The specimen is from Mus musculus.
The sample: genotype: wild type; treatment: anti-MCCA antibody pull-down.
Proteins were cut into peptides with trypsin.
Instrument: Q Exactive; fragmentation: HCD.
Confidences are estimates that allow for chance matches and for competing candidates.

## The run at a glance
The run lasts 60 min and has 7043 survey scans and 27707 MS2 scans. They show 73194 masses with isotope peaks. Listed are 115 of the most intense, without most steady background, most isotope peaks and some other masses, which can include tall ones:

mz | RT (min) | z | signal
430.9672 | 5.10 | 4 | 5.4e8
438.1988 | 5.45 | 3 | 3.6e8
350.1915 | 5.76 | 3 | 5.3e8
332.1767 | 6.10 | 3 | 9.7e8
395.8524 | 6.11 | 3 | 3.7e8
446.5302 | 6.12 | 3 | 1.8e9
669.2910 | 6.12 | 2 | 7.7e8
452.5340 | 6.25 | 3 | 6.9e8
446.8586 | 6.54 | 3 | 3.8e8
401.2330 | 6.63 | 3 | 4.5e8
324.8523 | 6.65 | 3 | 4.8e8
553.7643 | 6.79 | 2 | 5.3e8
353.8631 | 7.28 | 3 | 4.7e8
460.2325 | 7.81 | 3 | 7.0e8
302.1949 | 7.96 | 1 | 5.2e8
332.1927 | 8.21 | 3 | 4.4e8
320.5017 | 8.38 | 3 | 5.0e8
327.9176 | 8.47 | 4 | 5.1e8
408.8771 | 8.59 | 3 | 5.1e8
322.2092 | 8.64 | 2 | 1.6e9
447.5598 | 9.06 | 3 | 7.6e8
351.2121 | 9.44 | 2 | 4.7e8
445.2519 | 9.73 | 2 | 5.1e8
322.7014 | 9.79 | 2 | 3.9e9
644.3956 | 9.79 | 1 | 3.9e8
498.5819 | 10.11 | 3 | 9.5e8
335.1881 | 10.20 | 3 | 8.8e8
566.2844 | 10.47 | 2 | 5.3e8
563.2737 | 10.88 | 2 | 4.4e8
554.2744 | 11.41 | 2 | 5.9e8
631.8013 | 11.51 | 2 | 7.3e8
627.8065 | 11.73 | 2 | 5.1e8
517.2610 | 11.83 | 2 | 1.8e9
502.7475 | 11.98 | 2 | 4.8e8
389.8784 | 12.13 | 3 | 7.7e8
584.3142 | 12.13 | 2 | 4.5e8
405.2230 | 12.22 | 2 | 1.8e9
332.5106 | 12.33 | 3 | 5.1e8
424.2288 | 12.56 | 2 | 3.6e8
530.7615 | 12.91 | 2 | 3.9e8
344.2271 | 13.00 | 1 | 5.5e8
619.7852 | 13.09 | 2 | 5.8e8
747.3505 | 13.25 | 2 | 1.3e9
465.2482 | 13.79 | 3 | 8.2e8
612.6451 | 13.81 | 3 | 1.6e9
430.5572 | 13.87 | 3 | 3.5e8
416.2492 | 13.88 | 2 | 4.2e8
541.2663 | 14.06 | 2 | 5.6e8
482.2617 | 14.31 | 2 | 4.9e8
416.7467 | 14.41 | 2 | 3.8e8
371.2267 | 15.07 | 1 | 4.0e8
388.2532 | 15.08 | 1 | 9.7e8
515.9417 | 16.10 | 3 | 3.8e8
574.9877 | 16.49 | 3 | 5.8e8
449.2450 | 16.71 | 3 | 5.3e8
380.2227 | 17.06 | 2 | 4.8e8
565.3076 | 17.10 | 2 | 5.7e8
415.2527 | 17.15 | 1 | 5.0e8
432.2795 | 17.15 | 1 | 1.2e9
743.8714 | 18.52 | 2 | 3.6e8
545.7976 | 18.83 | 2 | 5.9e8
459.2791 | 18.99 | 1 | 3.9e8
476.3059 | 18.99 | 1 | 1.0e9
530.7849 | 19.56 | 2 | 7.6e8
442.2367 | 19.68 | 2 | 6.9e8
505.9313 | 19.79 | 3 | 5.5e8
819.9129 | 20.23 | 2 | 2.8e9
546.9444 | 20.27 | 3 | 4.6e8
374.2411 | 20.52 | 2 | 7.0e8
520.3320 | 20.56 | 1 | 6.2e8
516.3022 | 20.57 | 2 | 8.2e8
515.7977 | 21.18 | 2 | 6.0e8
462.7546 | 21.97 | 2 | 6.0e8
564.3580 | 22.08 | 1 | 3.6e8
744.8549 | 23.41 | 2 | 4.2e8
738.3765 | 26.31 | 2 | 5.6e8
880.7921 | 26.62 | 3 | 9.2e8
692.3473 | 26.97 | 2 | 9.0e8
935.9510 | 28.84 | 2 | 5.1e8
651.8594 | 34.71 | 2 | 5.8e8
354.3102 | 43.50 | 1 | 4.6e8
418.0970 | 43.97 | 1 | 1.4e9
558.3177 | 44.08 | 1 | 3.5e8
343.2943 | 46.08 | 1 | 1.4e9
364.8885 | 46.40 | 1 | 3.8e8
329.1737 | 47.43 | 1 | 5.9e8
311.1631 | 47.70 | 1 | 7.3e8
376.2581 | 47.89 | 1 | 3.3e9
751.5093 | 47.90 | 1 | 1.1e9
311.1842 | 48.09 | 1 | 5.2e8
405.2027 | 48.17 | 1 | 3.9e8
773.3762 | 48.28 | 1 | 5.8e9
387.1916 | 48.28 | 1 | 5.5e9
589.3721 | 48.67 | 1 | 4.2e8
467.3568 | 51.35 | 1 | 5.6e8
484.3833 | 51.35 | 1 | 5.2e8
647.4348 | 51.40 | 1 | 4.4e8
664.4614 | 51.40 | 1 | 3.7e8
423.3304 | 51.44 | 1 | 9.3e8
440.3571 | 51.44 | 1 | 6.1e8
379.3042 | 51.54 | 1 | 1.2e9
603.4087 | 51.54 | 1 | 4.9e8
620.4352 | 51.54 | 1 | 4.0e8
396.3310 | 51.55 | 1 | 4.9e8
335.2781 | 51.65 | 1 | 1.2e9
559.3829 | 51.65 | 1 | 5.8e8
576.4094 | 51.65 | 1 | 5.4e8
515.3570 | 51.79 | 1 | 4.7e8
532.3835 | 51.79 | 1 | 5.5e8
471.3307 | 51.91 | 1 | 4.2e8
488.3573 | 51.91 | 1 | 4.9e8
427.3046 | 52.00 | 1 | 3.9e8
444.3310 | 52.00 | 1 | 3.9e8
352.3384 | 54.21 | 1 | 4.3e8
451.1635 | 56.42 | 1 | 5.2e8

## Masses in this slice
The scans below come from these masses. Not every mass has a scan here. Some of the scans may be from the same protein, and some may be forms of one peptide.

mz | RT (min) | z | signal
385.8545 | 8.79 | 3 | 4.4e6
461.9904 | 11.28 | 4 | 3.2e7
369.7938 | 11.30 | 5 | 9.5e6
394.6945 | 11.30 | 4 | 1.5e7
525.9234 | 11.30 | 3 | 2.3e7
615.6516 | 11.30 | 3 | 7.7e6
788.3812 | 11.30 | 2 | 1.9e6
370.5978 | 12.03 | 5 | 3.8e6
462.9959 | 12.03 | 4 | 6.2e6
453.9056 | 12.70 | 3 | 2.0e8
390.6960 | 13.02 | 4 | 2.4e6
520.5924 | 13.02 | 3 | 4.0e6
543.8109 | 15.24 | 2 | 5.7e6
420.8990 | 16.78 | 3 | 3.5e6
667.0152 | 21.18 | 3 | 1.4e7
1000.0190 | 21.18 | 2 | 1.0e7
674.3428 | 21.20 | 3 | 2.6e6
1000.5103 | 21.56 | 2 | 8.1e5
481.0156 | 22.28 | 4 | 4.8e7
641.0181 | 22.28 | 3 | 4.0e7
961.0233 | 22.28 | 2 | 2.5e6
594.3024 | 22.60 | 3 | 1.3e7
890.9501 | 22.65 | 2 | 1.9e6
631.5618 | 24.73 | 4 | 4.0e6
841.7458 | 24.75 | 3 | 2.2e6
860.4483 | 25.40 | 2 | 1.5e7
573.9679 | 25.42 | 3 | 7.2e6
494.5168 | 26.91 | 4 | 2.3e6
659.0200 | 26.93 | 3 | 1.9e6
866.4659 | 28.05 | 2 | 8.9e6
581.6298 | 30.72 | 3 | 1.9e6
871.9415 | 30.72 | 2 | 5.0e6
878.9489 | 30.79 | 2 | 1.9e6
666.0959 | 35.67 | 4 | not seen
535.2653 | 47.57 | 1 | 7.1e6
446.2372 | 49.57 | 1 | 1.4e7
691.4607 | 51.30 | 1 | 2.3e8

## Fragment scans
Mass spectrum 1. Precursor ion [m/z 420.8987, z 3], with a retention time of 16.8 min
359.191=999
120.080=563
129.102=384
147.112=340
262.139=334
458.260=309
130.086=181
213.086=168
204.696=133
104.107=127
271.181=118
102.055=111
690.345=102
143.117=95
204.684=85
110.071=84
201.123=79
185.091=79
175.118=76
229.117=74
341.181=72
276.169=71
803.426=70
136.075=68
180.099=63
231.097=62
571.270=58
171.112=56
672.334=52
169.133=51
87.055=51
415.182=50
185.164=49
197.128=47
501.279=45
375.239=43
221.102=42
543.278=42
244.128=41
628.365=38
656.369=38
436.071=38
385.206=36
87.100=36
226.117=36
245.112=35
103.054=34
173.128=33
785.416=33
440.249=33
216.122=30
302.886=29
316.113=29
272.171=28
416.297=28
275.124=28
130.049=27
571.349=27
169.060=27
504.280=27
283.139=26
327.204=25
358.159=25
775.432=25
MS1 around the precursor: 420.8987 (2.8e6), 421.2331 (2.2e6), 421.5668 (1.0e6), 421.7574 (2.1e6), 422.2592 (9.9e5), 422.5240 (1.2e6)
Putative peptide: FKVEEGIVPDK
Probability: 0.99
Peak labels: y3 = 359.191 | immonium F = 120.080 | y1-H2O = 129.102 | y1 = 147.112 | y2 = 262.139 | y4 = 458.260 | y1-NH3 = 130.086 | PD internal = 213.086 | immonium E = 102.055 | b6 = 690.345 | GI-CO internal = 143.117 | VE-CO internal = 201.123 | PD-CO internal = 185.091 | VE internal = 229.117 | y3-H2O = 341.181 | b2 = 276.169 | b7 = 803.426 | y3^2 = 180.099 | GI internal = 171.112 | b6-H2O = 672.334 | VP-CO internal = 169.133 | VEEG internal = 415.182 | VP internal = 197.128 | b3 = 375.239 | y2-H2O = 244.128 | y6 = 628.365 | y2-NH3 = 245.112 | b7-H2O = 785.416 | y4-H2O = 440.249 | EEG internal = 316.113 | y5 = 571.349 | b4 = 504.280 | VEE internal = 358.159 | a7 = 775.432

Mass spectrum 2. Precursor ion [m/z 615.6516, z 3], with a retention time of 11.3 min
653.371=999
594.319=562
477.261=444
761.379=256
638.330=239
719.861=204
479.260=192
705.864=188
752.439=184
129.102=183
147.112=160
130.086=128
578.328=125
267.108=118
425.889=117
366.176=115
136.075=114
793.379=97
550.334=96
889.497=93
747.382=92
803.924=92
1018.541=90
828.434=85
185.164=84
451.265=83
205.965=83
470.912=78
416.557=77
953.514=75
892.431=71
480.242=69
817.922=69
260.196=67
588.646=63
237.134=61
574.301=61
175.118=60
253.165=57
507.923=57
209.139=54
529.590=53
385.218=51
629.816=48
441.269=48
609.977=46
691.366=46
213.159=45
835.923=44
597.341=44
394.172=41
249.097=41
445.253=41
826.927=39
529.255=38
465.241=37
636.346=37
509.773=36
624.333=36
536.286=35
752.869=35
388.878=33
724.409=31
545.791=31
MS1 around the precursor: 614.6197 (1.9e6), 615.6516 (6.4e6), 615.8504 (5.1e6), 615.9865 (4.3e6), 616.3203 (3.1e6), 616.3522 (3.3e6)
Putative peptide: IRDSLRPDHGQYM[+15.9949]IK
Probability: 0.99
Peak labels: p-CH4SO^3 = 594.319 | b8^2 = 477.261 | b11^2 = 638.330 | b12^2 = 719.861 | y1-H2O = 129.102 | y1 = 147.112 | y1-NH3 = 130.086 | immonium Y = 136.075 | b13^2 = 793.379 | y7-CH4SO = 828.434 | b8 = 953.514 | y7 = 892.431 | y2 = 260.196 | b10^2 = 574.301 | b2-NH3 = 253.165 | b3 = 385.218 | b11-NH3^2 = 629.816 | p-NH3^3 = 609.977 | b6-NH3 = 724.409 | b9^2 = 545.791
Likely also present: LVEHVPGQPVR [z=2] - y1 = 175.118 | b2 = 213.159 | b4 = 479.260 | b5 = 578.328 | y6 = 653.371 | y7 = 752.439 | y8 = 889.497 | y9 = 1018.541

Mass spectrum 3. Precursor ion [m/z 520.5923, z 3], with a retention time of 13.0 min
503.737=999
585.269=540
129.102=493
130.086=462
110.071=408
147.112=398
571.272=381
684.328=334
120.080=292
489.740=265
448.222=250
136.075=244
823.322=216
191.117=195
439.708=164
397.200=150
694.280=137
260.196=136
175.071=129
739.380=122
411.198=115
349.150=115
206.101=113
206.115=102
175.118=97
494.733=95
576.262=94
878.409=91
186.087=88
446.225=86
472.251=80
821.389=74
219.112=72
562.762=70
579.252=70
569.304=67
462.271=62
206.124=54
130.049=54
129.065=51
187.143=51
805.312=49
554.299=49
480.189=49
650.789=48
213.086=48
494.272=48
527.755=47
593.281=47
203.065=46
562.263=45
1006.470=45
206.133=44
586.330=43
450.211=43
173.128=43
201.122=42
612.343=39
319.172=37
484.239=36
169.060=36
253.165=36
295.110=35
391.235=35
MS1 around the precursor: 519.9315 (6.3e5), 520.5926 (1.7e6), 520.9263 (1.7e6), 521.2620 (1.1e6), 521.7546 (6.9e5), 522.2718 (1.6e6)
Against scan 2, the neutral mass is about 285.18 Da lighter. The peaks in common include scan 2's y1 and y2. Shifted by that mass, divided by the ion's charge: that scan's b13^2 to 650.789 (b11^2 here).
Putative peptide: DSLRPDHGQYMIK
Probability: 0.99
Peak labels: b9^2 = 503.737 | b10^2 = 585.269 | y1-H2O = 129.102 | y1-NH3 = 130.086 | immonium H = 110.071 | y1 = 147.112 | b6 = 684.328 | immonium Y = 136.075 | b8^2 = 439.708 | y2 = 260.196 | a2 = 175.071 | y6 = 739.380 | b7^2 = 411.198 | GQY internal = 349.150 | b9-H2O^2 = 494.733 | b10-H2O^2 = 576.262 | b8 = 878.409 | GQ internal = 186.087 | b4 = 472.251 | b7 = 821.389 | b5 = 569.304 | y4 = 554.299 | GQYM internal = 480.189 | b11^2 = 650.789 | PD internal = 213.086 | b2 = 203.065 | b9 = 1006.470 | SL-CO internal = 173.128 | SL internal = 201.122 | YM internal = 295.110 | y3 = 391.235

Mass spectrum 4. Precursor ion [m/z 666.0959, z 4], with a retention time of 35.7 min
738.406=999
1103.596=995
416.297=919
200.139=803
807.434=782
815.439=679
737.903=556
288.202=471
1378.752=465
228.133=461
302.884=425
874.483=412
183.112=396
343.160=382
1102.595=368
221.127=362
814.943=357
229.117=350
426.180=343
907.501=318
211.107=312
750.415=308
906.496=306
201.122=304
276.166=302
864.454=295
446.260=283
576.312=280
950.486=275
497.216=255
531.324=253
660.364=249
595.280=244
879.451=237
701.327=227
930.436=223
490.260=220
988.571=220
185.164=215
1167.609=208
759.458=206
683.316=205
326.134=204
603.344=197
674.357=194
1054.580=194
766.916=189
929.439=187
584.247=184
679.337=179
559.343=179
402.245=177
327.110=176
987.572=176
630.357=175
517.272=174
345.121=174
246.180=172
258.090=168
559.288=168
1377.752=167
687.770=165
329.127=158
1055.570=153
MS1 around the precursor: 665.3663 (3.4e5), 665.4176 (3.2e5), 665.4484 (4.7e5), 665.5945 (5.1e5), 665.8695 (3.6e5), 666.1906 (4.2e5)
Putative peptide: APC[+57.0215]SVSVLDTPGPPINFVFEDIRK isolated at M+3
Probability: 0.99
Peak labels: y12^2 13C = 738.406 | y3 = 416.297 | y3-NH3^2 = 200.139 | y6 = 807.434 | y14^2 13C = 815.439 | y12^2 = 737.903 | y11 13C = 1378.752 | y14^2 = 814.943 | y7 13C = 907.501 | y7 = 906.496 | PGPPIN internal = 576.312 | b5-H2O = 497.216 | y4 = 531.324 | y5 = 660.364 | b7 = 701.327 | b9 13C = 930.436 | y9 = 1167.609 | b7-H2O = 683.316 | b9 = 929.439 | b6-H2O = 584.247 | PC[+57.0215]S-H2O internal = 327.110 | PC[+57.0215]S internal = 345.121 | y11 = 1377.752 | b3 = 329.127

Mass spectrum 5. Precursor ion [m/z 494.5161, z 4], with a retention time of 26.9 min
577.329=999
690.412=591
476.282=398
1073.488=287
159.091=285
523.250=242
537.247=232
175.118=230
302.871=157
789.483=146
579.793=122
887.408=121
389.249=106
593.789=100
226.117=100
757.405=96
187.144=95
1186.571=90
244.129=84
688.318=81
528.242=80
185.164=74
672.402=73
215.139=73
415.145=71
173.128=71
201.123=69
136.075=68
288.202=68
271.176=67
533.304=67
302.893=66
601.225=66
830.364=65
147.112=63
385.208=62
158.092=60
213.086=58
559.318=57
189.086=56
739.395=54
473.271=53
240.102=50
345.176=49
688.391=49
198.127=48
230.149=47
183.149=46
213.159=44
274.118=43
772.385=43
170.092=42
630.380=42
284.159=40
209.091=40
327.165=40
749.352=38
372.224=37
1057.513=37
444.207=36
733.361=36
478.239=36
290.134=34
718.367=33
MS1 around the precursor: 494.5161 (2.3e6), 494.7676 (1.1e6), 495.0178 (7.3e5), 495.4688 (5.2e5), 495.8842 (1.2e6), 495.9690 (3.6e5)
Putative peptide: DKTKPDSDWIVITSTLR
Probability: 0.99
Peak labels: y5 = 577.329 | y6 = 690.412 | y4 = 476.282 | b9 = 1073.488 | immonium W = 159.091 | b9^2 = 537.247 | y1 = 175.118 | y7 = 789.483 | b8 = 887.408 | y3 = 389.249 | b10^2 = 593.789 | b2-H2O = 226.117 | IT-CO internal = 187.144 | b10 = 1186.571 | b2 = 244.129 | b9-H2O^2 = 528.242 | IV-CO internal = 185.164 | y6-H2O = 672.402 | IT internal = 215.139 | PDSD internal = 415.145 | y2 = 288.202 | y2-NH3 = 271.176 | PDSDW internal = 601.225 | y1-NH3 = 158.092 | PD internal = 213.086 | y5-H2O = 559.318 | TS internal = 189.086 | b4 = 473.271 | b3 = 345.176 | KT internal = 230.149 | IV internal = 213.159 | b7 = 772.385 | b3-H2O = 327.165 | y3-NH3 = 372.224 | b8^2 = 444.207 | TST internal = 290.134

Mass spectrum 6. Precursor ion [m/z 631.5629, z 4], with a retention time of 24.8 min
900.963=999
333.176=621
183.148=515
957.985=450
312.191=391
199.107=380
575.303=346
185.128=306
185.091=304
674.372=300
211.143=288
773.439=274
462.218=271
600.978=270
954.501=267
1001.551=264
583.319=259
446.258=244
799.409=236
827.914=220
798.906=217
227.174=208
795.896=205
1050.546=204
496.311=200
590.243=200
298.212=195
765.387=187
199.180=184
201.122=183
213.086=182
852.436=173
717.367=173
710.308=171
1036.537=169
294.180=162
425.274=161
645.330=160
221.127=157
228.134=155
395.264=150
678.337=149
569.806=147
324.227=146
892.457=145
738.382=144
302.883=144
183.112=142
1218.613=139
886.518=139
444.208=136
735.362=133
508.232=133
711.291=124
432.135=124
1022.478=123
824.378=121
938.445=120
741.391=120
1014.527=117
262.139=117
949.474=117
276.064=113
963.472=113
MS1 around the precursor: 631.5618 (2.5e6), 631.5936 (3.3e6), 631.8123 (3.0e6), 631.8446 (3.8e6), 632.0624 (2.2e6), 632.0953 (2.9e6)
Putative peptide: DPDC[+57.0215]KPTIDLETHDIVVIEGEK
Probability: 0.99
Peak labels: y3 = 333.176 | y5 = 575.303 | a2 = 185.091 | y6 = 674.372 | y7 = 773.439 | y4 = 462.218 | y17^2 = 954.501 | y9 = 1001.551 | y14^2 13C = 799.409 | y14^2 = 798.906 | b2 = 213.086 | y10^2 = 569.806 | y8 = 886.518 | y4-H2O = 444.208 | b13^3 = 508.232 | y13^2 = 741.391
Likely also present: TPILAINPIDRPGEPENLHIADK [z=4] - b2 = 199.107 | y2 = 262.139 | b3 = 312.191 | b4 = 425.274 | y4 = 446.258 | b5 = 496.311 | y5 = 583.319 | y9 = 1036.537

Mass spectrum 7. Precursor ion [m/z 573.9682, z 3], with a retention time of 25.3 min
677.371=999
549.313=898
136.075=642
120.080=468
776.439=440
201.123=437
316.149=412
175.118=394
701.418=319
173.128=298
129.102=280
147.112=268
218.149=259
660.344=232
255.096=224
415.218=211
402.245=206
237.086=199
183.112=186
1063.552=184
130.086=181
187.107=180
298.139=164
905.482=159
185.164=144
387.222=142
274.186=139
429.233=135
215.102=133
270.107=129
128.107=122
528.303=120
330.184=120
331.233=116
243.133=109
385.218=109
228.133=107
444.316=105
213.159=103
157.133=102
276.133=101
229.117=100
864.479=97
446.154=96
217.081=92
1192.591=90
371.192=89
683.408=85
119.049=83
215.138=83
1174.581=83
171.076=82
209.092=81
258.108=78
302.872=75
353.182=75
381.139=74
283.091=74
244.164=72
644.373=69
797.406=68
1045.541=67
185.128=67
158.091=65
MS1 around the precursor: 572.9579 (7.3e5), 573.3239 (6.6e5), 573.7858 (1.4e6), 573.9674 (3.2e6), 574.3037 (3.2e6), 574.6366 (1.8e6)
Putative peptide: VTDVIEGTEVQFQVR
Probability: 0.99
Peak labels: y5 = 677.371 | y4 = 549.313 | immonium F = 120.080 | y6 = 776.439 | b2 = 201.123 | b3 = 316.149 | y1 = 175.118 | a2 = 173.128 | y5-NH3 = 660.344 | b4 = 415.218 | y3 = 402.245 | b2-H2O = 183.112 | y9 = 1063.552 | DV-CO internal = 187.107 | b3-H2O = 298.139 | y7 = 905.482 | VI-CO internal = 185.164 | a4 = 387.222 | y2 = 274.186 | TDVI internal = 429.233 | DV internal = 215.102 | b5 = 528.303 | IE internal = 243.133 | y3-NH3 = 385.218 | VQ internal = 228.133 | VI internal = 213.159 | QF internal = 276.133 | EV internal = 229.117 | TD internal = 217.081 | y10 = 1192.591 | IE-CO internal = 215.138 | y10-H2O = 1174.581 | b8-H2O = 797.406 | y9-H2O = 1045.541 | y1-NH3 = 158.091

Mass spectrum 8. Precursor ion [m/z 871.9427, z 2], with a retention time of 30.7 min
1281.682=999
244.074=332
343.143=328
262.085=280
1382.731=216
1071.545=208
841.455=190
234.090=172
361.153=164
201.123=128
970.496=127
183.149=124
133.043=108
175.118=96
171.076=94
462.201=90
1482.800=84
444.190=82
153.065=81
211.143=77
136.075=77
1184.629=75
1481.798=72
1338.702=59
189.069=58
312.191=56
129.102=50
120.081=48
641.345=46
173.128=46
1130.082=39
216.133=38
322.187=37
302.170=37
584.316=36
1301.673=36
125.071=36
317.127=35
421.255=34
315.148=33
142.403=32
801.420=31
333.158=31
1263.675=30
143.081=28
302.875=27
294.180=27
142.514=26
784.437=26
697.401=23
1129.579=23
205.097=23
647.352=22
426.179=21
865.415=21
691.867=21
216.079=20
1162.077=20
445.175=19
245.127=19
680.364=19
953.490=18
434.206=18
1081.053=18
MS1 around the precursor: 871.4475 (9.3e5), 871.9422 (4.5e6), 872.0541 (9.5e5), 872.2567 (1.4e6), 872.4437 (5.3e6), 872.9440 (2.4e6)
Putative peptide: C[+57.0215]TVTPLTEGSLYVFR
Probability: 0.99
Peak labels: y11 = 1281.682 | b2-H2O = 244.074 | b3-H2O = 343.143 | b2 = 262.085 | y12 = 1382.731 | y9 = 1071.545 | y7 = 841.455 | a2 = 234.090 | b3 = 361.153 | TV internal = 201.123 | y8 = 970.496 | PL-CO internal = 183.149 | a1 = 133.043 | y1 = 175.118 | b4 = 462.201 | y13 13C = 1482.800 | b4-H2O = 444.190 | PL internal = 211.143 | immonium Y = 136.075 | y10 = 1184.629 | y13 = 1481.798 | TPL internal = 312.191 | immonium F = 120.081 | y11^2 = 641.345 | TV-CO internal = 173.128 | y2 = 322.187 | TVT internal = 302.170 | y4 = 584.316 | y3 = 421.255 | a3 = 333.158 | y11-H2O = 1263.675 | TPL-H2O internal = 294.180 | y6 = 784.437 | y5 = 697.401 | y12^2 = 691.867 | a4 = 434.206

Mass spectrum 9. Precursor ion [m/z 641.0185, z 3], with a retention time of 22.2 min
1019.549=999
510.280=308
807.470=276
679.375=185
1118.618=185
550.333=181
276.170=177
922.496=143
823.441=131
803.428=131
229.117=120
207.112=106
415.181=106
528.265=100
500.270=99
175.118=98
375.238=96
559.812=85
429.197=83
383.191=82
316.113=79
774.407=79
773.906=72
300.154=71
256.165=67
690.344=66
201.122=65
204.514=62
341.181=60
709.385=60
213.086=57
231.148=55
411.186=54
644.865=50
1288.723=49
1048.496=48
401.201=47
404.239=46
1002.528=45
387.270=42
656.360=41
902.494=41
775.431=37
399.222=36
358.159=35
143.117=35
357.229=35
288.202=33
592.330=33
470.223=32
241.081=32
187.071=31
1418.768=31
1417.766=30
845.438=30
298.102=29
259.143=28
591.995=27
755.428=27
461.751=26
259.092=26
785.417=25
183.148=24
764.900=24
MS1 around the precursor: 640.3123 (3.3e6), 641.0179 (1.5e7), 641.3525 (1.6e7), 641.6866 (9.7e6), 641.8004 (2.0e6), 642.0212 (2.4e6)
Compared with scan 1, this peptide measures about 660.36 Da heavier. Shared peaks include that scan's b2, b3, b6 and b7. Shifted by that mass, divided by the ion's charge: scan 1's y1 to 807.470 (y6 here), y2 to 922.496 (y7 here), y3 to 1019.549 (y8 here), y3^2 to 510.280 (y8^2 here), y4 to 1118.618 (y9 here).
Putative peptide: FKVEEGIVPDKEYVLR
Probability: 0.99
Peak labels: y8 = 1019.549 | y8^2 = 510.280 | y6 = 807.470 | y5 = 679.375 | y9 = 1118.618 | y4 = 550.333 | b2 = 276.170 | y7 = 922.496 | y14^2 = 823.441 | b7 = 803.428 | VE internal = 229.117 | VEEG internal = 415.181 | y1 = 175.118 | b3 = 375.238 | y9^2 = 559.812 | EEGI internal = 429.197 | EEG internal = 316.113 | y13^2 13C = 774.407 | y13^2 = 773.906 | EGI internal = 300.154 | b6 = 690.344 | VE-CO internal = 201.122 | PDK internal = 341.181 | y12^2 = 709.385 | PD internal = 213.086 | y11^2 = 644.865 | y11 = 1288.723 | y6^2 = 404.239 | y8-NH3 = 1002.528 | y3 = 387.270 | b8 = 902.494 | a7 = 775.431 | EGIV internal = 399.222 | VEE internal = 358.159 | b3-H2O = 357.229 | y2 = 288.202 | y15^3 13C = 592.330 | PDKE internal = 470.223 | EE-H2O internal = 241.081 | EG internal = 187.071 | y12 13C = 1418.768 | y12 = 1417.766 | EEG-H2O internal = 298.102 | b2-NH3 = 259.143 | y15^3 = 591.995 | y7^2 = 461.751 | EE internal = 259.092 | b7-H2O = 785.417 | y13-H2O^2 = 764.900

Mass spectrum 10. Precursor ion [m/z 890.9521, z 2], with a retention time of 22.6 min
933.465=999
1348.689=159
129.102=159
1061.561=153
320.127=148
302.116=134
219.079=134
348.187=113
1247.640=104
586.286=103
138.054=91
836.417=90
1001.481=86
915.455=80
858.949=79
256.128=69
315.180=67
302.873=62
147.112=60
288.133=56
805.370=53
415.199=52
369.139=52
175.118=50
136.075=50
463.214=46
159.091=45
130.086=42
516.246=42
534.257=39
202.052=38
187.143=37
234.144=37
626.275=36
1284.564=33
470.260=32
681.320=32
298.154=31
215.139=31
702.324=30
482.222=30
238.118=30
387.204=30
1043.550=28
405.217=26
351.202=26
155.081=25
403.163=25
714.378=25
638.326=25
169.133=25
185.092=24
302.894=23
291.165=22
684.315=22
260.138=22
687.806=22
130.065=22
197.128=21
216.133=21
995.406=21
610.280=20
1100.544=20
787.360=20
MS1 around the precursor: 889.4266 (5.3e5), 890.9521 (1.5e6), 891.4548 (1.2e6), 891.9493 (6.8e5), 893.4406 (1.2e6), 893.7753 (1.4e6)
Putative peptide: AM[+15.9949]TITWKPPLYDGGSK
Probability: 0.99
Peak labels: y9 = 933.465 | y12 = 1348.689 | y1-H2O = 129.102 | y10 = 1061.561 | b3 = 320.127 | b3-H2O = 302.116 | b2 = 219.079 | y4 = 348.187 | y11 = 1247.640 | PPLYD internal = 586.286 | y8 = 836.417 | y9-H2O = 915.455 | p-CH4SO^2 = 858.949 | b3-CH4SO = 256.128 | WK internal = 315.180 | y1 = 147.112 | TW internal = 288.133 | b4-H2O = 415.199 | immonium Y = 136.075 | y5 = 463.214 | immonium W = 159.091 | y1-NH3 = 130.086 | b5-H2O = 516.246 | b5 = 534.257 | TI-CO internal = 187.143 | y2 = 234.144 | y6 = 626.275 | b5-CH4SO = 470.260 | TI internal = 215.139 | b6-H2O = 702.324 | y10-H2O = 1043.550 | b2-CH4SO = 155.081 | y3 = 291.165 | TW-CO internal = 260.138 | TI-H2O internal = 197.128 | y2-H2O = 216.133

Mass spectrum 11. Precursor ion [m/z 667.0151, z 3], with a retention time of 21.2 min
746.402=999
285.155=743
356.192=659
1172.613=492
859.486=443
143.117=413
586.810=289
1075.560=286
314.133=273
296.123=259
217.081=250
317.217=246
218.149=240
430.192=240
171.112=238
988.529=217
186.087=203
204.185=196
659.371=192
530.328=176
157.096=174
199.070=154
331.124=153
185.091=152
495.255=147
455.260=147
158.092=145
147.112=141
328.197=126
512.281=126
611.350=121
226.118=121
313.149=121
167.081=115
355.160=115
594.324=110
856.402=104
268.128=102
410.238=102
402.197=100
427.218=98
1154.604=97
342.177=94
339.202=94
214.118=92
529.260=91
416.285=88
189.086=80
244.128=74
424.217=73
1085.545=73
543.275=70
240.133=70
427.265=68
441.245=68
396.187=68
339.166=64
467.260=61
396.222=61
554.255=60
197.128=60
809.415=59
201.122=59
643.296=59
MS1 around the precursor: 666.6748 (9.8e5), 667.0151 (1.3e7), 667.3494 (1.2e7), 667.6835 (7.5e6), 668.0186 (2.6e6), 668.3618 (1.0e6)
Putative peptide: AVNAVGVSEPSEISENVVAK
Probability: 0.99
Peak labels: y7 = 746.402 | b3 = 285.155 | b4 = 356.192 | y11 = 1172.613 | y8 = 859.486 | a2 = 143.117 | y11^2 = 586.810 | y10 = 1075.560 | SEP internal = 314.133 | SEP-H2O internal = 296.123 | SE internal = 217.081 | y3 = 317.217 | y2 = 218.149 | SENV internal = 430.192 | b2 = 171.112 | y9 = 988.529 | NA internal = 186.087 | y6 = 659.371 | y5 = 530.328 | VG internal = 157.096 | SE-H2O internal = 199.070 | SEN internal = 331.124 | PS internal = 185.091 | b6-NH3 = 495.255 | b5 = 455.260 | NA-CO internal = 158.092 | y1 = 147.112 | a4 = 328.197 | b6 = 512.281 | b7 = 611.350 | GVS-H2O internal = 226.118 | PS-H2O internal = 167.081 | b7-NH3 = 594.324 | b3-NH3 = 268.128 | PSEI internal = 427.218 | y11-H2O = 1154.604 | NAVG internal = 342.177 | VN internal = 214.118 | y4 = 416.285 | SE-CO internal = 189.086 | GVS internal = 244.128 | a5 = 427.265 | b4-NH3 = 339.166 | b9-H2O = 809.415 | y2-NH3 = 201.122 | PSEISE internal = 643.296

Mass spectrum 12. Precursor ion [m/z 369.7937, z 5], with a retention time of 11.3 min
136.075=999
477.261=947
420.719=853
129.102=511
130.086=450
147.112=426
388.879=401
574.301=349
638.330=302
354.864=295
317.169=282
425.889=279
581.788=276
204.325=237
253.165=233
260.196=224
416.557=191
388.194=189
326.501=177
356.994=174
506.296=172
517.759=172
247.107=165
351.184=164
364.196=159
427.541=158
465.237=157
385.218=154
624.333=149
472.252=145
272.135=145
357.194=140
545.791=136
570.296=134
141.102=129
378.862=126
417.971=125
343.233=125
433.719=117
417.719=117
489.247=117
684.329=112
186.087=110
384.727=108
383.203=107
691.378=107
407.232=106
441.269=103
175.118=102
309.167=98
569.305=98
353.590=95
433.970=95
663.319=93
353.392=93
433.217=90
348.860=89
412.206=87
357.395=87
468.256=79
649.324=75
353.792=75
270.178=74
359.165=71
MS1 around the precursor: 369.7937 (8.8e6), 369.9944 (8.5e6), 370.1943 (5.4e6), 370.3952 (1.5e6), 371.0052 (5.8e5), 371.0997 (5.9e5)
The same neutral mass as scan 2, at another charge and at about the same time. Recurring here: scan 2's b3, b8^2, b9^2, b10^2, b11^2, y1 and y2.
Putative peptide: IRDSLRPDHGQYM[+15.9949]IK
Probability: 0.99
Peak labels: immonium Y = 136.075 | b8^2 = 477.261 | y1-H2O = 129.102 | y1-NH3 = 130.086 | y1 = 147.112 | b10^2 = 574.301 | b11^2 = 638.330 | b11^3 = 425.889 | b2-NH3 = 253.165 | y2 = 260.196 | p-CH4SO^5 = 356.994 | y4-CH4SO = 506.296 | b9^3 = 364.196 | b3 = 385.218 | b4 = 472.252 | RD internal = 272.135 | p-CH4SO^5 13C = 357.194 | b9^2 = 545.791 | y4 = 570.296 | y3-CH4SO = 343.233 | GQ internal = 186.087 | b10^3 = 383.203 | y6-CH4SO = 691.378 | y3 = 407.232 | p-CH4SO^5 13C2 = 357.395 | b8-H2O^2 = 468.256 | RDS internal = 359.165

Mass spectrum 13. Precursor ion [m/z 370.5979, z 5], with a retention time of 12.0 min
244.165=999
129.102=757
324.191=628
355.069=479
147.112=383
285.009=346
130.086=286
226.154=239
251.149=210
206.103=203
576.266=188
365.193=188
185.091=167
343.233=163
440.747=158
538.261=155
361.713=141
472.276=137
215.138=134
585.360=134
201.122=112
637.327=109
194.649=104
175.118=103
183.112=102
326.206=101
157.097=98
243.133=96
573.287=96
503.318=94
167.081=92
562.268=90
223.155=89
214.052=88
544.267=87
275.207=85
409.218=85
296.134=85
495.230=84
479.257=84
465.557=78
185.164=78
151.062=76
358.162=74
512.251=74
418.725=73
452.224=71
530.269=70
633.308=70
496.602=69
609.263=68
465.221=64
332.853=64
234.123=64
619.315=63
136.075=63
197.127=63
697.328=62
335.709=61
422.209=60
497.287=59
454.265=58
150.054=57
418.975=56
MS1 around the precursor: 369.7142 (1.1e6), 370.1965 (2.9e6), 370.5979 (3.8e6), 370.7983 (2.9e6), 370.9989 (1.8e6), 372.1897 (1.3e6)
Putative peptide: LTM[+15.9949]KNDHISAHLEVPK
Probability: 0.99
Peak labels: y2 = 244.165 | y1-H2O = 129.102 | y1 = 147.112 | y1-NH3 = 130.086 | y2-H2O = 226.154 | y3 = 343.233 | y8^2 = 440.747 | y6^2 = 361.713 | y4 = 472.276 | b2 = 215.138 | y5 = 585.360 | y3-NH3 = 326.206 | HISA internal = 409.218 | SAH internal = 296.134 | KNDH internal = 495.230 | HLEV internal = 479.257 | y13^3 = 496.602 | b2-H2O = 197.127 | b11^3 = 422.209 | y9^2 = 497.287 | y4-H2O = 454.265

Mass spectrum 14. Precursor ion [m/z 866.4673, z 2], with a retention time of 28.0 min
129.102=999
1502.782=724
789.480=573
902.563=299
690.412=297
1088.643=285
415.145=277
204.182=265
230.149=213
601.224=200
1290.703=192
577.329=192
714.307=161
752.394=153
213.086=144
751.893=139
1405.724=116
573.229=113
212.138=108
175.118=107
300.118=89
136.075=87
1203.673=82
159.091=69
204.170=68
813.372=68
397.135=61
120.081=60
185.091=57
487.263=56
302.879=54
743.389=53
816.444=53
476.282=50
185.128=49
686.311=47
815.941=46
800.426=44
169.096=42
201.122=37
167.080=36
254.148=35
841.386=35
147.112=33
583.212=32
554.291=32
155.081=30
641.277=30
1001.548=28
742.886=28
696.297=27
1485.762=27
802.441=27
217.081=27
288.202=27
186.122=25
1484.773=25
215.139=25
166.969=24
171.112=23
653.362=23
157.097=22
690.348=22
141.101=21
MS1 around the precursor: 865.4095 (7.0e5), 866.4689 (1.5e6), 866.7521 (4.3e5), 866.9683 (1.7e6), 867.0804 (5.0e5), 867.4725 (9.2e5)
Against scan 5, this peptide measures about 243.12 Da lighter. Shared peaks include that scan's y1, y2, y4, y5, y6 and y7. Shifted by that mass: that scan's b4 to 230.149 (b2 here).
Putative peptide: TKPDSDWIVITSTLR
Probability: 0.99
Peak labels: y13 = 1502.782 | y7 = 789.480 | y8 = 902.563 | y6 = 690.412 | y9 = 1088.643 | PDSD internal = 415.145 | b2 = 230.149 | PDSDW internal = 601.224 | y11 = 1290.703 | y5 = 577.329 | PDSDWI internal = 714.307 | y13^2 13C = 752.394 | PD internal = 213.086 | y13^2 = 751.893 | y12 = 1405.724 | b2-H2O = 212.138 | y1 = 175.118 | PDS internal = 300.118 | y10 = 1203.673 | immonium W = 159.091 | PD-CO internal = 185.091 | y14^2 13C = 816.444 | y4 = 476.282 | y14^2 = 815.941 | y13-H2O^2 = 742.886 | y13-NH3 = 1485.762 | y2 = 288.202 | y13-H2O = 1484.773 | IT internal = 215.139

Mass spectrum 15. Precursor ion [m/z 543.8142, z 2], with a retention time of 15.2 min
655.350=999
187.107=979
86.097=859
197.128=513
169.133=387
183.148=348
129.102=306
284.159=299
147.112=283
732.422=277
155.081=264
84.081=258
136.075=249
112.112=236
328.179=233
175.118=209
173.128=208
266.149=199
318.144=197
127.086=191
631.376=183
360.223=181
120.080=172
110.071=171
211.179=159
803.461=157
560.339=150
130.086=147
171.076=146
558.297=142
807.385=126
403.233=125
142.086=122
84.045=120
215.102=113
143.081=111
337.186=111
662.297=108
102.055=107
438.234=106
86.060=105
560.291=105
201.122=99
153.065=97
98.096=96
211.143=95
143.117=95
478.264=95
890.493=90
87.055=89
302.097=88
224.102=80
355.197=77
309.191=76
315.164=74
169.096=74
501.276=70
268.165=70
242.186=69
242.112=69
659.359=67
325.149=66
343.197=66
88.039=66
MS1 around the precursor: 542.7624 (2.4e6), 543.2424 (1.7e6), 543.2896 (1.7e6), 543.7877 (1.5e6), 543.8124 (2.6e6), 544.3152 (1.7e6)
Putative peptide: [+26.0157]-LGSATASINVK
Probability: 0.85
Peak labels: immonium L/I = 86.097 | b2 = 197.128 | a2 = 169.133 | y1-H2O = 129.102 | b3 = 284.159 | y1 = 147.112 | y7 = 732.422 | immonium K-NH3 = 84.081 | a1 = 112.112 | b3-H2O = 266.149 | y6 = 631.376 | y3 = 360.223 | y8 = 803.461 | y5 = 560.339 | y1-NH3 = 130.086 | b4-H2O = 337.186 | b5-H2O = 438.234 | y9 = 890.493 | immonium N = 87.055 | b4 = 355.197 | SIN internal = 315.164 | y3-NH3 = 343.197

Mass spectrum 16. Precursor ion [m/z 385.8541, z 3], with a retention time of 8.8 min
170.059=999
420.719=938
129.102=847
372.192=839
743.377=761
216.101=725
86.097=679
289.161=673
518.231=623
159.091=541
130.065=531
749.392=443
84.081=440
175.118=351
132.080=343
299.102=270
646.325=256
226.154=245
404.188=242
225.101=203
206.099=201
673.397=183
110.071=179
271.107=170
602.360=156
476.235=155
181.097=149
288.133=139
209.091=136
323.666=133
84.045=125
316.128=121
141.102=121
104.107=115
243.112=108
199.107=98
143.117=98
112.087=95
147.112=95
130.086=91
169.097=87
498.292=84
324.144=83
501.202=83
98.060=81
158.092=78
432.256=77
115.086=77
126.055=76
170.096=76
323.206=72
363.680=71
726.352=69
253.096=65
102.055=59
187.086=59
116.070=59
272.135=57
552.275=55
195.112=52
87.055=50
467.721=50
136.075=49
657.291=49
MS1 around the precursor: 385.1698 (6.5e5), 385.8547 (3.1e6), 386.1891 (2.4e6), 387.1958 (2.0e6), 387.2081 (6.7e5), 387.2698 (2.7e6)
Putative peptide: WEPPKNDGGR
Probability: 0.99
Peak labels: y8^2 = 420.719 | y7^2 = 372.192 | y7 = 743.377 | y3 = 289.161 | y5 = 518.231 | immonium W = 159.091 | immonium K-NH3 = 84.081 | y1 = 175.118 | y6 = 646.325 | PK internal = 226.154 | y4 = 404.188 | y9-H2O^2 = 476.235 | a2 = 288.133 | y6^2 = 323.666 | immonium E-H2O = 84.045 | b2 = 316.128 | immonium R-NH3 = 112.087 | y5-NH3 = 501.202 | y1-NH3 = 158.092 | PPK internal = 323.206 | y7-NH3^2 = 363.680 | y7-NH3 = 726.352 | immonium E = 102.055 | y3-NH3 = 272.135 | PPKND internal = 552.275 | PP internal = 195.112 | immonium N = 87.055

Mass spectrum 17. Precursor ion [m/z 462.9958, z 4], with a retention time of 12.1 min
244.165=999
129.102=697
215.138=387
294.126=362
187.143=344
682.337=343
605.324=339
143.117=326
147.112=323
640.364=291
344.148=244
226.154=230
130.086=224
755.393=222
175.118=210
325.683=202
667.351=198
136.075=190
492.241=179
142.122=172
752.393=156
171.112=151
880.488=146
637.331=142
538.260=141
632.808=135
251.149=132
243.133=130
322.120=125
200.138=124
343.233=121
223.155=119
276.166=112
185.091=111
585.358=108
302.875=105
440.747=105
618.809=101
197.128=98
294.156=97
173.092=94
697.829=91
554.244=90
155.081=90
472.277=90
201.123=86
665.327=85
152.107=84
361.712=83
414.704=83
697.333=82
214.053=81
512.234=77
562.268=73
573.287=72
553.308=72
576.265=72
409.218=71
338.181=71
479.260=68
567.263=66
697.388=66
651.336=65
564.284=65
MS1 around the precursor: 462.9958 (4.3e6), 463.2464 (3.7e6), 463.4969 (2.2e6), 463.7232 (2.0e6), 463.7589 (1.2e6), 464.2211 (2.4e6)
Same neutral mass as scan 13, in a different charge state and at about the same time. The peaks in common include scan 13's b2, y1, y2, y3, y4, y5, y6^2 and y8^2.
Putative peptide: LTM[+15.9949]KNDHISAHLEVPK
Probability: 0.99
Peak labels: y2 = 244.165 | y1-H2O = 129.102 | b2 = 215.138 | a2 = 187.143 | y1 = 147.112 | y2-H2O = 226.154 | y1-NH3 = 130.086 | y8 = 880.488 | b11^2 = 632.808 | y3 = 343.233 | y5 = 585.358 | y8^2 = 440.747 | b2-H2O = 197.128 | y4 = 472.277 | y6^2 = 361.712 | HISA internal = 409.218 | HIS internal = 338.181 | HLEV internal = 479.260

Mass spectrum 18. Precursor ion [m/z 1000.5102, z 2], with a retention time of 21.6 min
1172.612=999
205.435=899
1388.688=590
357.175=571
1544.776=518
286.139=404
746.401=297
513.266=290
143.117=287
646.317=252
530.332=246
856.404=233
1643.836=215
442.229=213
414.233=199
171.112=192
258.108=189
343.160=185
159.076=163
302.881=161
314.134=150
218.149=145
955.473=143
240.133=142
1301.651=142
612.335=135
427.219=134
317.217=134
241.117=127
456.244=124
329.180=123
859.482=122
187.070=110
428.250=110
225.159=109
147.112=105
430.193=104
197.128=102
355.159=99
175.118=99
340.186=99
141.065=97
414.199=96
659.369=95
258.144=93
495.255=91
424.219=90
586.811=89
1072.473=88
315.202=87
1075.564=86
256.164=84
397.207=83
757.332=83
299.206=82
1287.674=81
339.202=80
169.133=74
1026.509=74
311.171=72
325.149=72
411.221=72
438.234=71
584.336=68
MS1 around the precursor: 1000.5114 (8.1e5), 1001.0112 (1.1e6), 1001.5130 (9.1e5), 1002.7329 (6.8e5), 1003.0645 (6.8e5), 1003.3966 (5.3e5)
Relative to scan 11, this peptide measures about 0.98 Da heavier. The peaks in common include scan 11's y3, y5, y6, y7, y8, y10, y11 and y11^2. Moved by the same mass: scan 11's b3 to 286.139, b4 to 357.175, b5 to 456.244, b6 to 513.266, b7 to 612.335.
Putative peptide: AVN[+0.9840]AVGVSEPSEISENVVAK
Probability: 0.99
Peak labels: y11 = 1172.612 | y13 = 1388.688 | b4 = 357.175 | y15 = 1544.776 | b3 = 286.139 | y7 = 746.401 | b6 = 513.266 | a2 = 143.117 | y5 = 530.332 | y16 = 1643.836 | ENVV internal = 442.229 | b2 = 171.112 | ENV internal = 343.160 | N[+0.9840]A-CO internal = 159.076 | SEP internal = 314.134 | y2 = 218.149 | y12 = 1301.651 | b7 = 612.335 | PSEI internal = 427.219 | y3 = 317.217 | b5 = 456.244 | a4 = 329.180 | y8 = 859.482 | N[+0.9840]A internal = 187.070 | a5 = 428.250 | y1 = 147.112 | SENV internal = 430.193 | y6 = 659.369 | a3 = 258.144 | b6-H2O = 495.255 | y11^2 = 586.811 | y10 = 1075.564 | VGV internal = 256.164 | y3-H2O = 299.206 | ENV-H2O internal = 325.149 | b5-H2O = 438.234 | a7 = 584.336

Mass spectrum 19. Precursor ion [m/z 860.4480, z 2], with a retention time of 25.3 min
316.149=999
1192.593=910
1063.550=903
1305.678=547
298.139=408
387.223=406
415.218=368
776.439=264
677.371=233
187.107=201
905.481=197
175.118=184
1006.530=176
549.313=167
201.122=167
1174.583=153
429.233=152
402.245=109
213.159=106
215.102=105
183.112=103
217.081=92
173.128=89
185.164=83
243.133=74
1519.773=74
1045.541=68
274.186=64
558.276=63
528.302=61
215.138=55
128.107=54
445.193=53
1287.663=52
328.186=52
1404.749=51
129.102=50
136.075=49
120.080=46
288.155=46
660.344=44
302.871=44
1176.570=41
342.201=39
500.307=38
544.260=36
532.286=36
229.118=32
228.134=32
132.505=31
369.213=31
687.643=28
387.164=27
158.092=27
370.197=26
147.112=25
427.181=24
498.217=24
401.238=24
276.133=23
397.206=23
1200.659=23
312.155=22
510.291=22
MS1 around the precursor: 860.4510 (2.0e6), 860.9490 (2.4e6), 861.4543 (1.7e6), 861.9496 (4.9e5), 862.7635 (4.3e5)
The same neutral mass as scan 7, in a different charge state and at about the same time. Recurring here: that scan's y2, y3, y4, y5, y6, y7, y9 and y10.
Putative peptide: VTDVIEGTEVQFQVR
Probability: 0.99
Peak labels: b3 = 316.149 | y10 = 1192.593 | y9 = 1063.550 | y11 = 1305.678 | b3-H2O = 298.139 | a4 = 387.223 | b4 = 415.218 | y6 = 776.439 | y5 = 677.371 | DV-CO internal = 187.107 | y7 = 905.481 | y1 = 175.118 | y8 = 1006.530 | y4 = 549.313 | b2 = 201.122 | y10-H2O = 1174.583 | TDVI internal = 429.233 | y3 = 402.245 | VI internal = 213.159 | DV internal = 215.102 | b2-H2O = 183.112 | TD internal = 217.081 | a2 = 173.128 | VI-CO internal = 185.164 | IE internal = 243.133 | y13 = 1519.773 | y9-H2O = 1045.541 | y2 = 274.186 | b5 = 528.302 | IE-CO internal = 215.138 | y11-H2O = 1287.663 | DVI internal = 328.186 | y12 = 1404.749 | immonium F = 120.080 | a3 = 288.155 | y5-NH3 = 660.344 | VIE internal = 342.201 | a5 = 500.307 | EV internal = 229.118 | VQ internal = 228.134 | y1-NH3 = 158.092 | QF internal = 276.133 | b4-H2O = 397.206 | b5-H2O = 510.291

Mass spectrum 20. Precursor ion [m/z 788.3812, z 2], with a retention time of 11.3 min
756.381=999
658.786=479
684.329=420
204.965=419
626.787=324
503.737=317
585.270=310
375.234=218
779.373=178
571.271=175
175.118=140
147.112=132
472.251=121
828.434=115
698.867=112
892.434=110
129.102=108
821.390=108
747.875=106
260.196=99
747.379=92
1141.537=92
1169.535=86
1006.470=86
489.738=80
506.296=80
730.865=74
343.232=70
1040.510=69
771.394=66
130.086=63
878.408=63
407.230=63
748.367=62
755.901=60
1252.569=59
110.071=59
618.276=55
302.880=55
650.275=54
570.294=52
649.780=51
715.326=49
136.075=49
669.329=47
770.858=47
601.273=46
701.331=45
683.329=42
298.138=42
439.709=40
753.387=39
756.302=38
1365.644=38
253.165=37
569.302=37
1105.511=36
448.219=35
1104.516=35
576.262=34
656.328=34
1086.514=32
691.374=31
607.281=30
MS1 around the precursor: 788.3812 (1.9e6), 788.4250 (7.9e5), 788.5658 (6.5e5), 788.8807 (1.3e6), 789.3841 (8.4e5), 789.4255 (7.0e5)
Compared with scan 3, this peptide measures about 15.99 Da heavier. Recurring here: that scan's b7, b8, b8^2, b9, b9^2, b10^2, y1 and y2. Moved by the same mass, divided by the ion's charge: that scan's b11^2 to 658.786, y3 to 407.230, y4 to 570.294.
Putative peptide: DSLRPDHGQYM[+15.9949]IK
Probability: 0.99
Peak labels: p-CH4SO^2 = 756.381 | b11^2 = 658.786 | b6 = 684.329 | b9^2 = 503.737 | b10^2 = 585.270 | p-H2O^2 = 779.373 | y1 = 147.112 | b4 = 472.251 | y7-CH4SO = 828.434 | y12-CH4SO^2 = 698.867 | y7 = 892.434 | y1-H2O = 129.102 | b7 = 821.390 | y2 = 260.196 | a10 = 1141.537 | b10 = 1169.535 | b9 = 1006.470 | y4-CH4SO = 506.296 | y12^2 = 730.865 | y3-CH4SO = 343.232 | y9-CH4SO = 1040.510 | y1-NH3 = 130.086 | b8 = 878.408 | y3 = 407.230 | b11-CH4SO = 1252.569 | immonium H = 110.071 | b11-NH3^2 = 650.275 | y4 = 570.294 | b11-H2O^2 = 649.780 | b12^2 = 715.326 | immonium Y = 136.075 | b3-H2O = 298.138 | b8^2 = 439.709 | b12-CH4SO = 1365.644 | b5 = 569.302 | y9 13C = 1105.511 | y9 = 1104.516 | b10-H2O^2 = 576.262 | y9-H2O = 1086.514 | y6-CH4SO = 691.374

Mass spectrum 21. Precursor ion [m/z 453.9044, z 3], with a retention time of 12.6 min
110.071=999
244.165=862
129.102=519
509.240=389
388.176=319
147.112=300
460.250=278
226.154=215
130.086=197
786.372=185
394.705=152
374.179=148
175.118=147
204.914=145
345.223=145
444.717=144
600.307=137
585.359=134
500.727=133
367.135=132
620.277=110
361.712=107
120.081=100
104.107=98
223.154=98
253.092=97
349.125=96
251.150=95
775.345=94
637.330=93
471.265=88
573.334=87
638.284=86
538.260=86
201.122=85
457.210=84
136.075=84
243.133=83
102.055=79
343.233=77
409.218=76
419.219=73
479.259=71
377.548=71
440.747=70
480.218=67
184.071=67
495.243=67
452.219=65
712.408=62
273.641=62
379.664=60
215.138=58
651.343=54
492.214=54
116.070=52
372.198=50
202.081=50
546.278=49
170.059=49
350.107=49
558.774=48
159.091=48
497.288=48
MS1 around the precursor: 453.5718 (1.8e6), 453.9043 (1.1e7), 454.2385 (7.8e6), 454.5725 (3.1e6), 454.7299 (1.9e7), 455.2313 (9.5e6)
Relative to scan 13, this peptide measures about 489.26 Da lighter. Shared peaks include that scan's y1, y2, y3, y5, y6^2, y8^2 and y9^2.
Putative peptide: NDHISAHLEVPK
Probability: 0.99
Peak labels: immonium H = 110.071 | y2 = 244.165 | y1-H2O = 129.102 | b9^2 = 509.240 | b7^2 = 388.176 | y1 = 147.112 | y2-H2O = 226.154 | y1-NH3 = 130.086 | b8^2 = 444.717 | y5 = 585.359 | b9-NH3^2 = 500.727 | b3 = 367.135 | b6-H2O = 620.277 | y6^2 = 361.712 | HI-CO internal = 223.154 | DH internal = 253.092 | b3-H2O = 349.125 | HI internal = 251.150 | b7 = 775.345 | b6 = 638.284 | IS internal = 201.122 | LE internal = 243.133 | immonium E = 102.055 | y3 = 343.233 | HISA internal = 409.218 | HLEV internal = 479.259 | y10^3 = 377.548 | y8^2 = 440.747 | b4 = 480.218 | b3^2 = 184.071 | b7-NH3^2 = 379.664 | LE-CO internal = 215.138 | a2 = 202.081 | b3-NH3 = 350.107 | b10^2 = 558.774 | y9^2 = 497.288

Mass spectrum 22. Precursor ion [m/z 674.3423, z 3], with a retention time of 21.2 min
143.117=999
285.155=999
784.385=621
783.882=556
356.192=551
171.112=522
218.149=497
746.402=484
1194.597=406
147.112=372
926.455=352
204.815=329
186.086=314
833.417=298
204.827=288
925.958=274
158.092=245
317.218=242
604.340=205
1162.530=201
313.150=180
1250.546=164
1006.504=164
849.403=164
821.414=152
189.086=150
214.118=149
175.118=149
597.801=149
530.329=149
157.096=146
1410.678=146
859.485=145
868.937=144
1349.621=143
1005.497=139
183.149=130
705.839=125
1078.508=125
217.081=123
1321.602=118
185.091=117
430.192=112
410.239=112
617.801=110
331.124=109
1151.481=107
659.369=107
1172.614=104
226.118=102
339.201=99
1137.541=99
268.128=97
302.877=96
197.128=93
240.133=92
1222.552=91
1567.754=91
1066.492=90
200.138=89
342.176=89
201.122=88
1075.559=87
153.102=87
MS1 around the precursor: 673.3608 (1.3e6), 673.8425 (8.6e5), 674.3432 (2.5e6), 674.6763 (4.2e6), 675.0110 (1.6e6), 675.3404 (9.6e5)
Relative to scan 11, the neutral mass is about 21.98 Da heavier. Shared peaks include that scan's y2, y3, y5, y6, y7, y8, y10 and y11.
Putative peptide: AVNAVGVSEPSEISENVVAK and a sodium ion in place of a proton (+21.982 Da), position not fixed by the fragments
Probability: 0.90
Peak labels: a2 = 143.117 | b3 = 285.155 | y15^2 13C = 784.385 | y15^2 = 783.882 | b4 = 356.192 | b2 = 171.112 | y2 = 218.149 | y7 = 746.402 | y1 = 147.112 | y18^2 13C = 926.455 | NA internal = 186.086 | y16^2 = 833.417 | y18^2 = 925.958 | NA-CO internal = 158.092 | y3 = 317.218 | b12 = 1162.530 | b9 = 849.403 | a9 = 821.414 | SE-CO internal = 189.086 | VN internal = 214.118 | y5 = 530.329 | VG internal = 157.096 | y13 = 1410.678 | y8 = 859.485 | y17^2 = 868.937 | y13^2 = 705.839 | SE internal = 217.081 | PS internal = 185.091 | SENV internal = 430.192 | SEN internal = 331.124 | y6 = 659.369 | y11 = 1172.614 | b3-NH3 = 268.128 | y2-H2O = 200.138 | NAVG internal = 342.176 | y2-NH3 = 201.122 | y10 = 1075.559 | b2-H2O = 153.102

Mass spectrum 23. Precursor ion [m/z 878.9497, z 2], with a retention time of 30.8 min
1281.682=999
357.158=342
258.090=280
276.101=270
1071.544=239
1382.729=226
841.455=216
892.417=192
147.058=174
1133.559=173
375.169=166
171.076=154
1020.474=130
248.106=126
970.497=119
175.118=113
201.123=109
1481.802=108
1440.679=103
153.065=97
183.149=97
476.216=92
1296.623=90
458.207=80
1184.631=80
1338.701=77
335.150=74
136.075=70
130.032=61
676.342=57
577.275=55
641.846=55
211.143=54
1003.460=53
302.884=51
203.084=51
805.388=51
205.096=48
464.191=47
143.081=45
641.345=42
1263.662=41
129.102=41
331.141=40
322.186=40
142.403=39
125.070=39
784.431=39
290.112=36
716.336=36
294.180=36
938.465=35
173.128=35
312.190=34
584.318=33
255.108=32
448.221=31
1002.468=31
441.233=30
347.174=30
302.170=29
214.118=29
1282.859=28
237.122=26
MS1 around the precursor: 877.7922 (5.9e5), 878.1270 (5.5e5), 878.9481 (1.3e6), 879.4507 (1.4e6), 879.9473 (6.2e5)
Compared with scan 8, the neutral mass is about 14.01 Da heavier. Shared peaks include that scan's y7, y8, y9, y10, y11, y11^2, y12 and y13. Shifted by that mass: that scan's b2 to 276.101, b3 to 375.169, b4 to 476.216.
Putative peptide: C[+71.0371]TVTPLTEGSLYVFR
Probability: 0.75
Peak labels: y11 = 1281.682 | b3-H2O = 357.158 | b2-H2O = 258.090 | b2 = 276.101 | y9 = 1071.544 | y12 = 1382.729 | y7 = 841.455 | a1 = 147.058 | b3 = 375.169 | a2 = 248.106 | y8 = 970.497 | y1 = 175.118 | TV internal = 201.123 | y13 = 1481.802 | PL-CO internal = 183.149 | b4 = 476.216 | b4-H2O = 458.207 | y10 = 1184.631 | immonium Y = 136.075 | y11^2 13C = 641.846 | PL internal = 211.143 | y11^2 = 641.345 | y11-H2O = 1263.662 | y2 = 322.186 | y6 = 784.431 | TPL-H2O internal = 294.180 | TV-CO internal = 173.128 | TPL internal = 312.190 | y4 = 584.318 | a4 = 448.221 | PLTE internal = 441.233 | a3 = 347.174 | TVT internal = 302.170

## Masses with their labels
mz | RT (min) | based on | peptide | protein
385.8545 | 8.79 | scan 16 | WEPPKNDGGR | Ttn
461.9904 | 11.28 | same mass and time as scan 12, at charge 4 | IRDSLRPDHGQYM[+15.9949]IK | Ttn
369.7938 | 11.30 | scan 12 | IRDSLRPDHGQYM[+15.9949]IK | Ttn
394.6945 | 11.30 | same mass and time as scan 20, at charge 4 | DSLRPDHGQYM[+15.9949]IK | Ttn
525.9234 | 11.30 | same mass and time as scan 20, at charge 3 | DSLRPDHGQYM[+15.9949]IK | Ttn
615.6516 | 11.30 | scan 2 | IRDSLRPDHGQYM[+15.9949]IK | Ttn
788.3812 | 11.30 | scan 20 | DSLRPDHGQYM[+15.9949]IK | Ttn
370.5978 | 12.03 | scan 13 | LTM[+15.9949]KNDHISAHLEVPK | Ttn
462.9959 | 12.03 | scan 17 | LTM[+15.9949]KNDHISAHLEVPK | Ttn
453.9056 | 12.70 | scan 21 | NDHISAHLEVPK | Ttn
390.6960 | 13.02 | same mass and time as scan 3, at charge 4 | DSLRPDHGQYMIK | Ttn
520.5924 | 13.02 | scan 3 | DSLRPDHGQYMIK | Ttn
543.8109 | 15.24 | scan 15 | [+26.0157]-LGSATASINVK | Ttn
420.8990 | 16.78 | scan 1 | FKVEEGIVPDK | Ttn
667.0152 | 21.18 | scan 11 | AVNAVGVSEPSEISENVVAK | Ttn
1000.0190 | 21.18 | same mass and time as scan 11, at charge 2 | AVNAVGVSEPSEISENVVAK | Ttn
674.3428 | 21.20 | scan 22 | AVNAVGVSEPSEISENVVAK with a sodium ion in place of a proton (+21.982 Da) (unlocalised) | Ttn
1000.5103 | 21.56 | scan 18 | AVN[+0.9840]AVGVSEPSEISENVVAK | Ttn
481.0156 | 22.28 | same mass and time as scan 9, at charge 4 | FKVEEGIVPDKEYVLR | Ttn
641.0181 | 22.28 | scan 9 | FKVEEGIVPDKEYVLR | Ttn
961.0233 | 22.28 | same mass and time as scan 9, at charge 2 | FKVEEGIVPDKEYVLR | Ttn
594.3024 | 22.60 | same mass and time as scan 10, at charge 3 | AM[+15.9949]TITWKPPLYDGGSK | Ttn
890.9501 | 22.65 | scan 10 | AM[+15.9949]TITWKPPLYDGGSK | Ttn
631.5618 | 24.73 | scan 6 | DPDC[+57.0215]KPTIDLETHDIVVIEGEK | Ttn
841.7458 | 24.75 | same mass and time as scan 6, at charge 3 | DPDC[+57.0215]KPTIDLETHDIVVIEGEK | Ttn
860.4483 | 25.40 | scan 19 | VTDVIEGTEVQFQVR | Ttn
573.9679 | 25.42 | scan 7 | VTDVIEGTEVQFQVR | Ttn
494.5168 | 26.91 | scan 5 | DKTKPDSDWIVITSTLR | Ttn
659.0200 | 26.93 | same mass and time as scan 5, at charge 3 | DKTKPDSDWIVITSTLR | Ttn
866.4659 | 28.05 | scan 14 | TKPDSDWIVITSTLR | Ttn
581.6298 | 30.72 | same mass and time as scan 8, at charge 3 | C[+57.0215]TVTPLTEGSLYVFR | Ttn
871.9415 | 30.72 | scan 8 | C[+57.0215]TVTPLTEGSLYVFR | Ttn
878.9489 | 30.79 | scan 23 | C[+71.0371]TVTPLTEGSLYVFR (uncertain) | Ttn, if the peptide is right
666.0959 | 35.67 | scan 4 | APC[+57.0215]SVSVLDTPGPPINFVFEDIRK isolated at M+3 | Ttn
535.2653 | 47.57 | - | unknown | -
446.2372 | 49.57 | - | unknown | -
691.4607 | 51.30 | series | likely a PEG-type polymer or detergent, in a series with steps of C2H4O | -

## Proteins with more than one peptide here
- Scans 1, 2, 3, 4, 5, 6, 7, 8, 9, 10, 11, 12, 13, 14, 15, 16, 17, 18, 19, 20, 21 and 22: 16 peptides of Titin (Ttn, A2ASS6). These scans cover residues 15931-15945, 15993-16002, 16034-16048, 16133-16148, 16151-16192, 16222-16237, 16254-16264, 16384-16399, 16557-16571, 16581-16604 and 16631-16647 of its 35213 residues. Scan 23 may belong here too.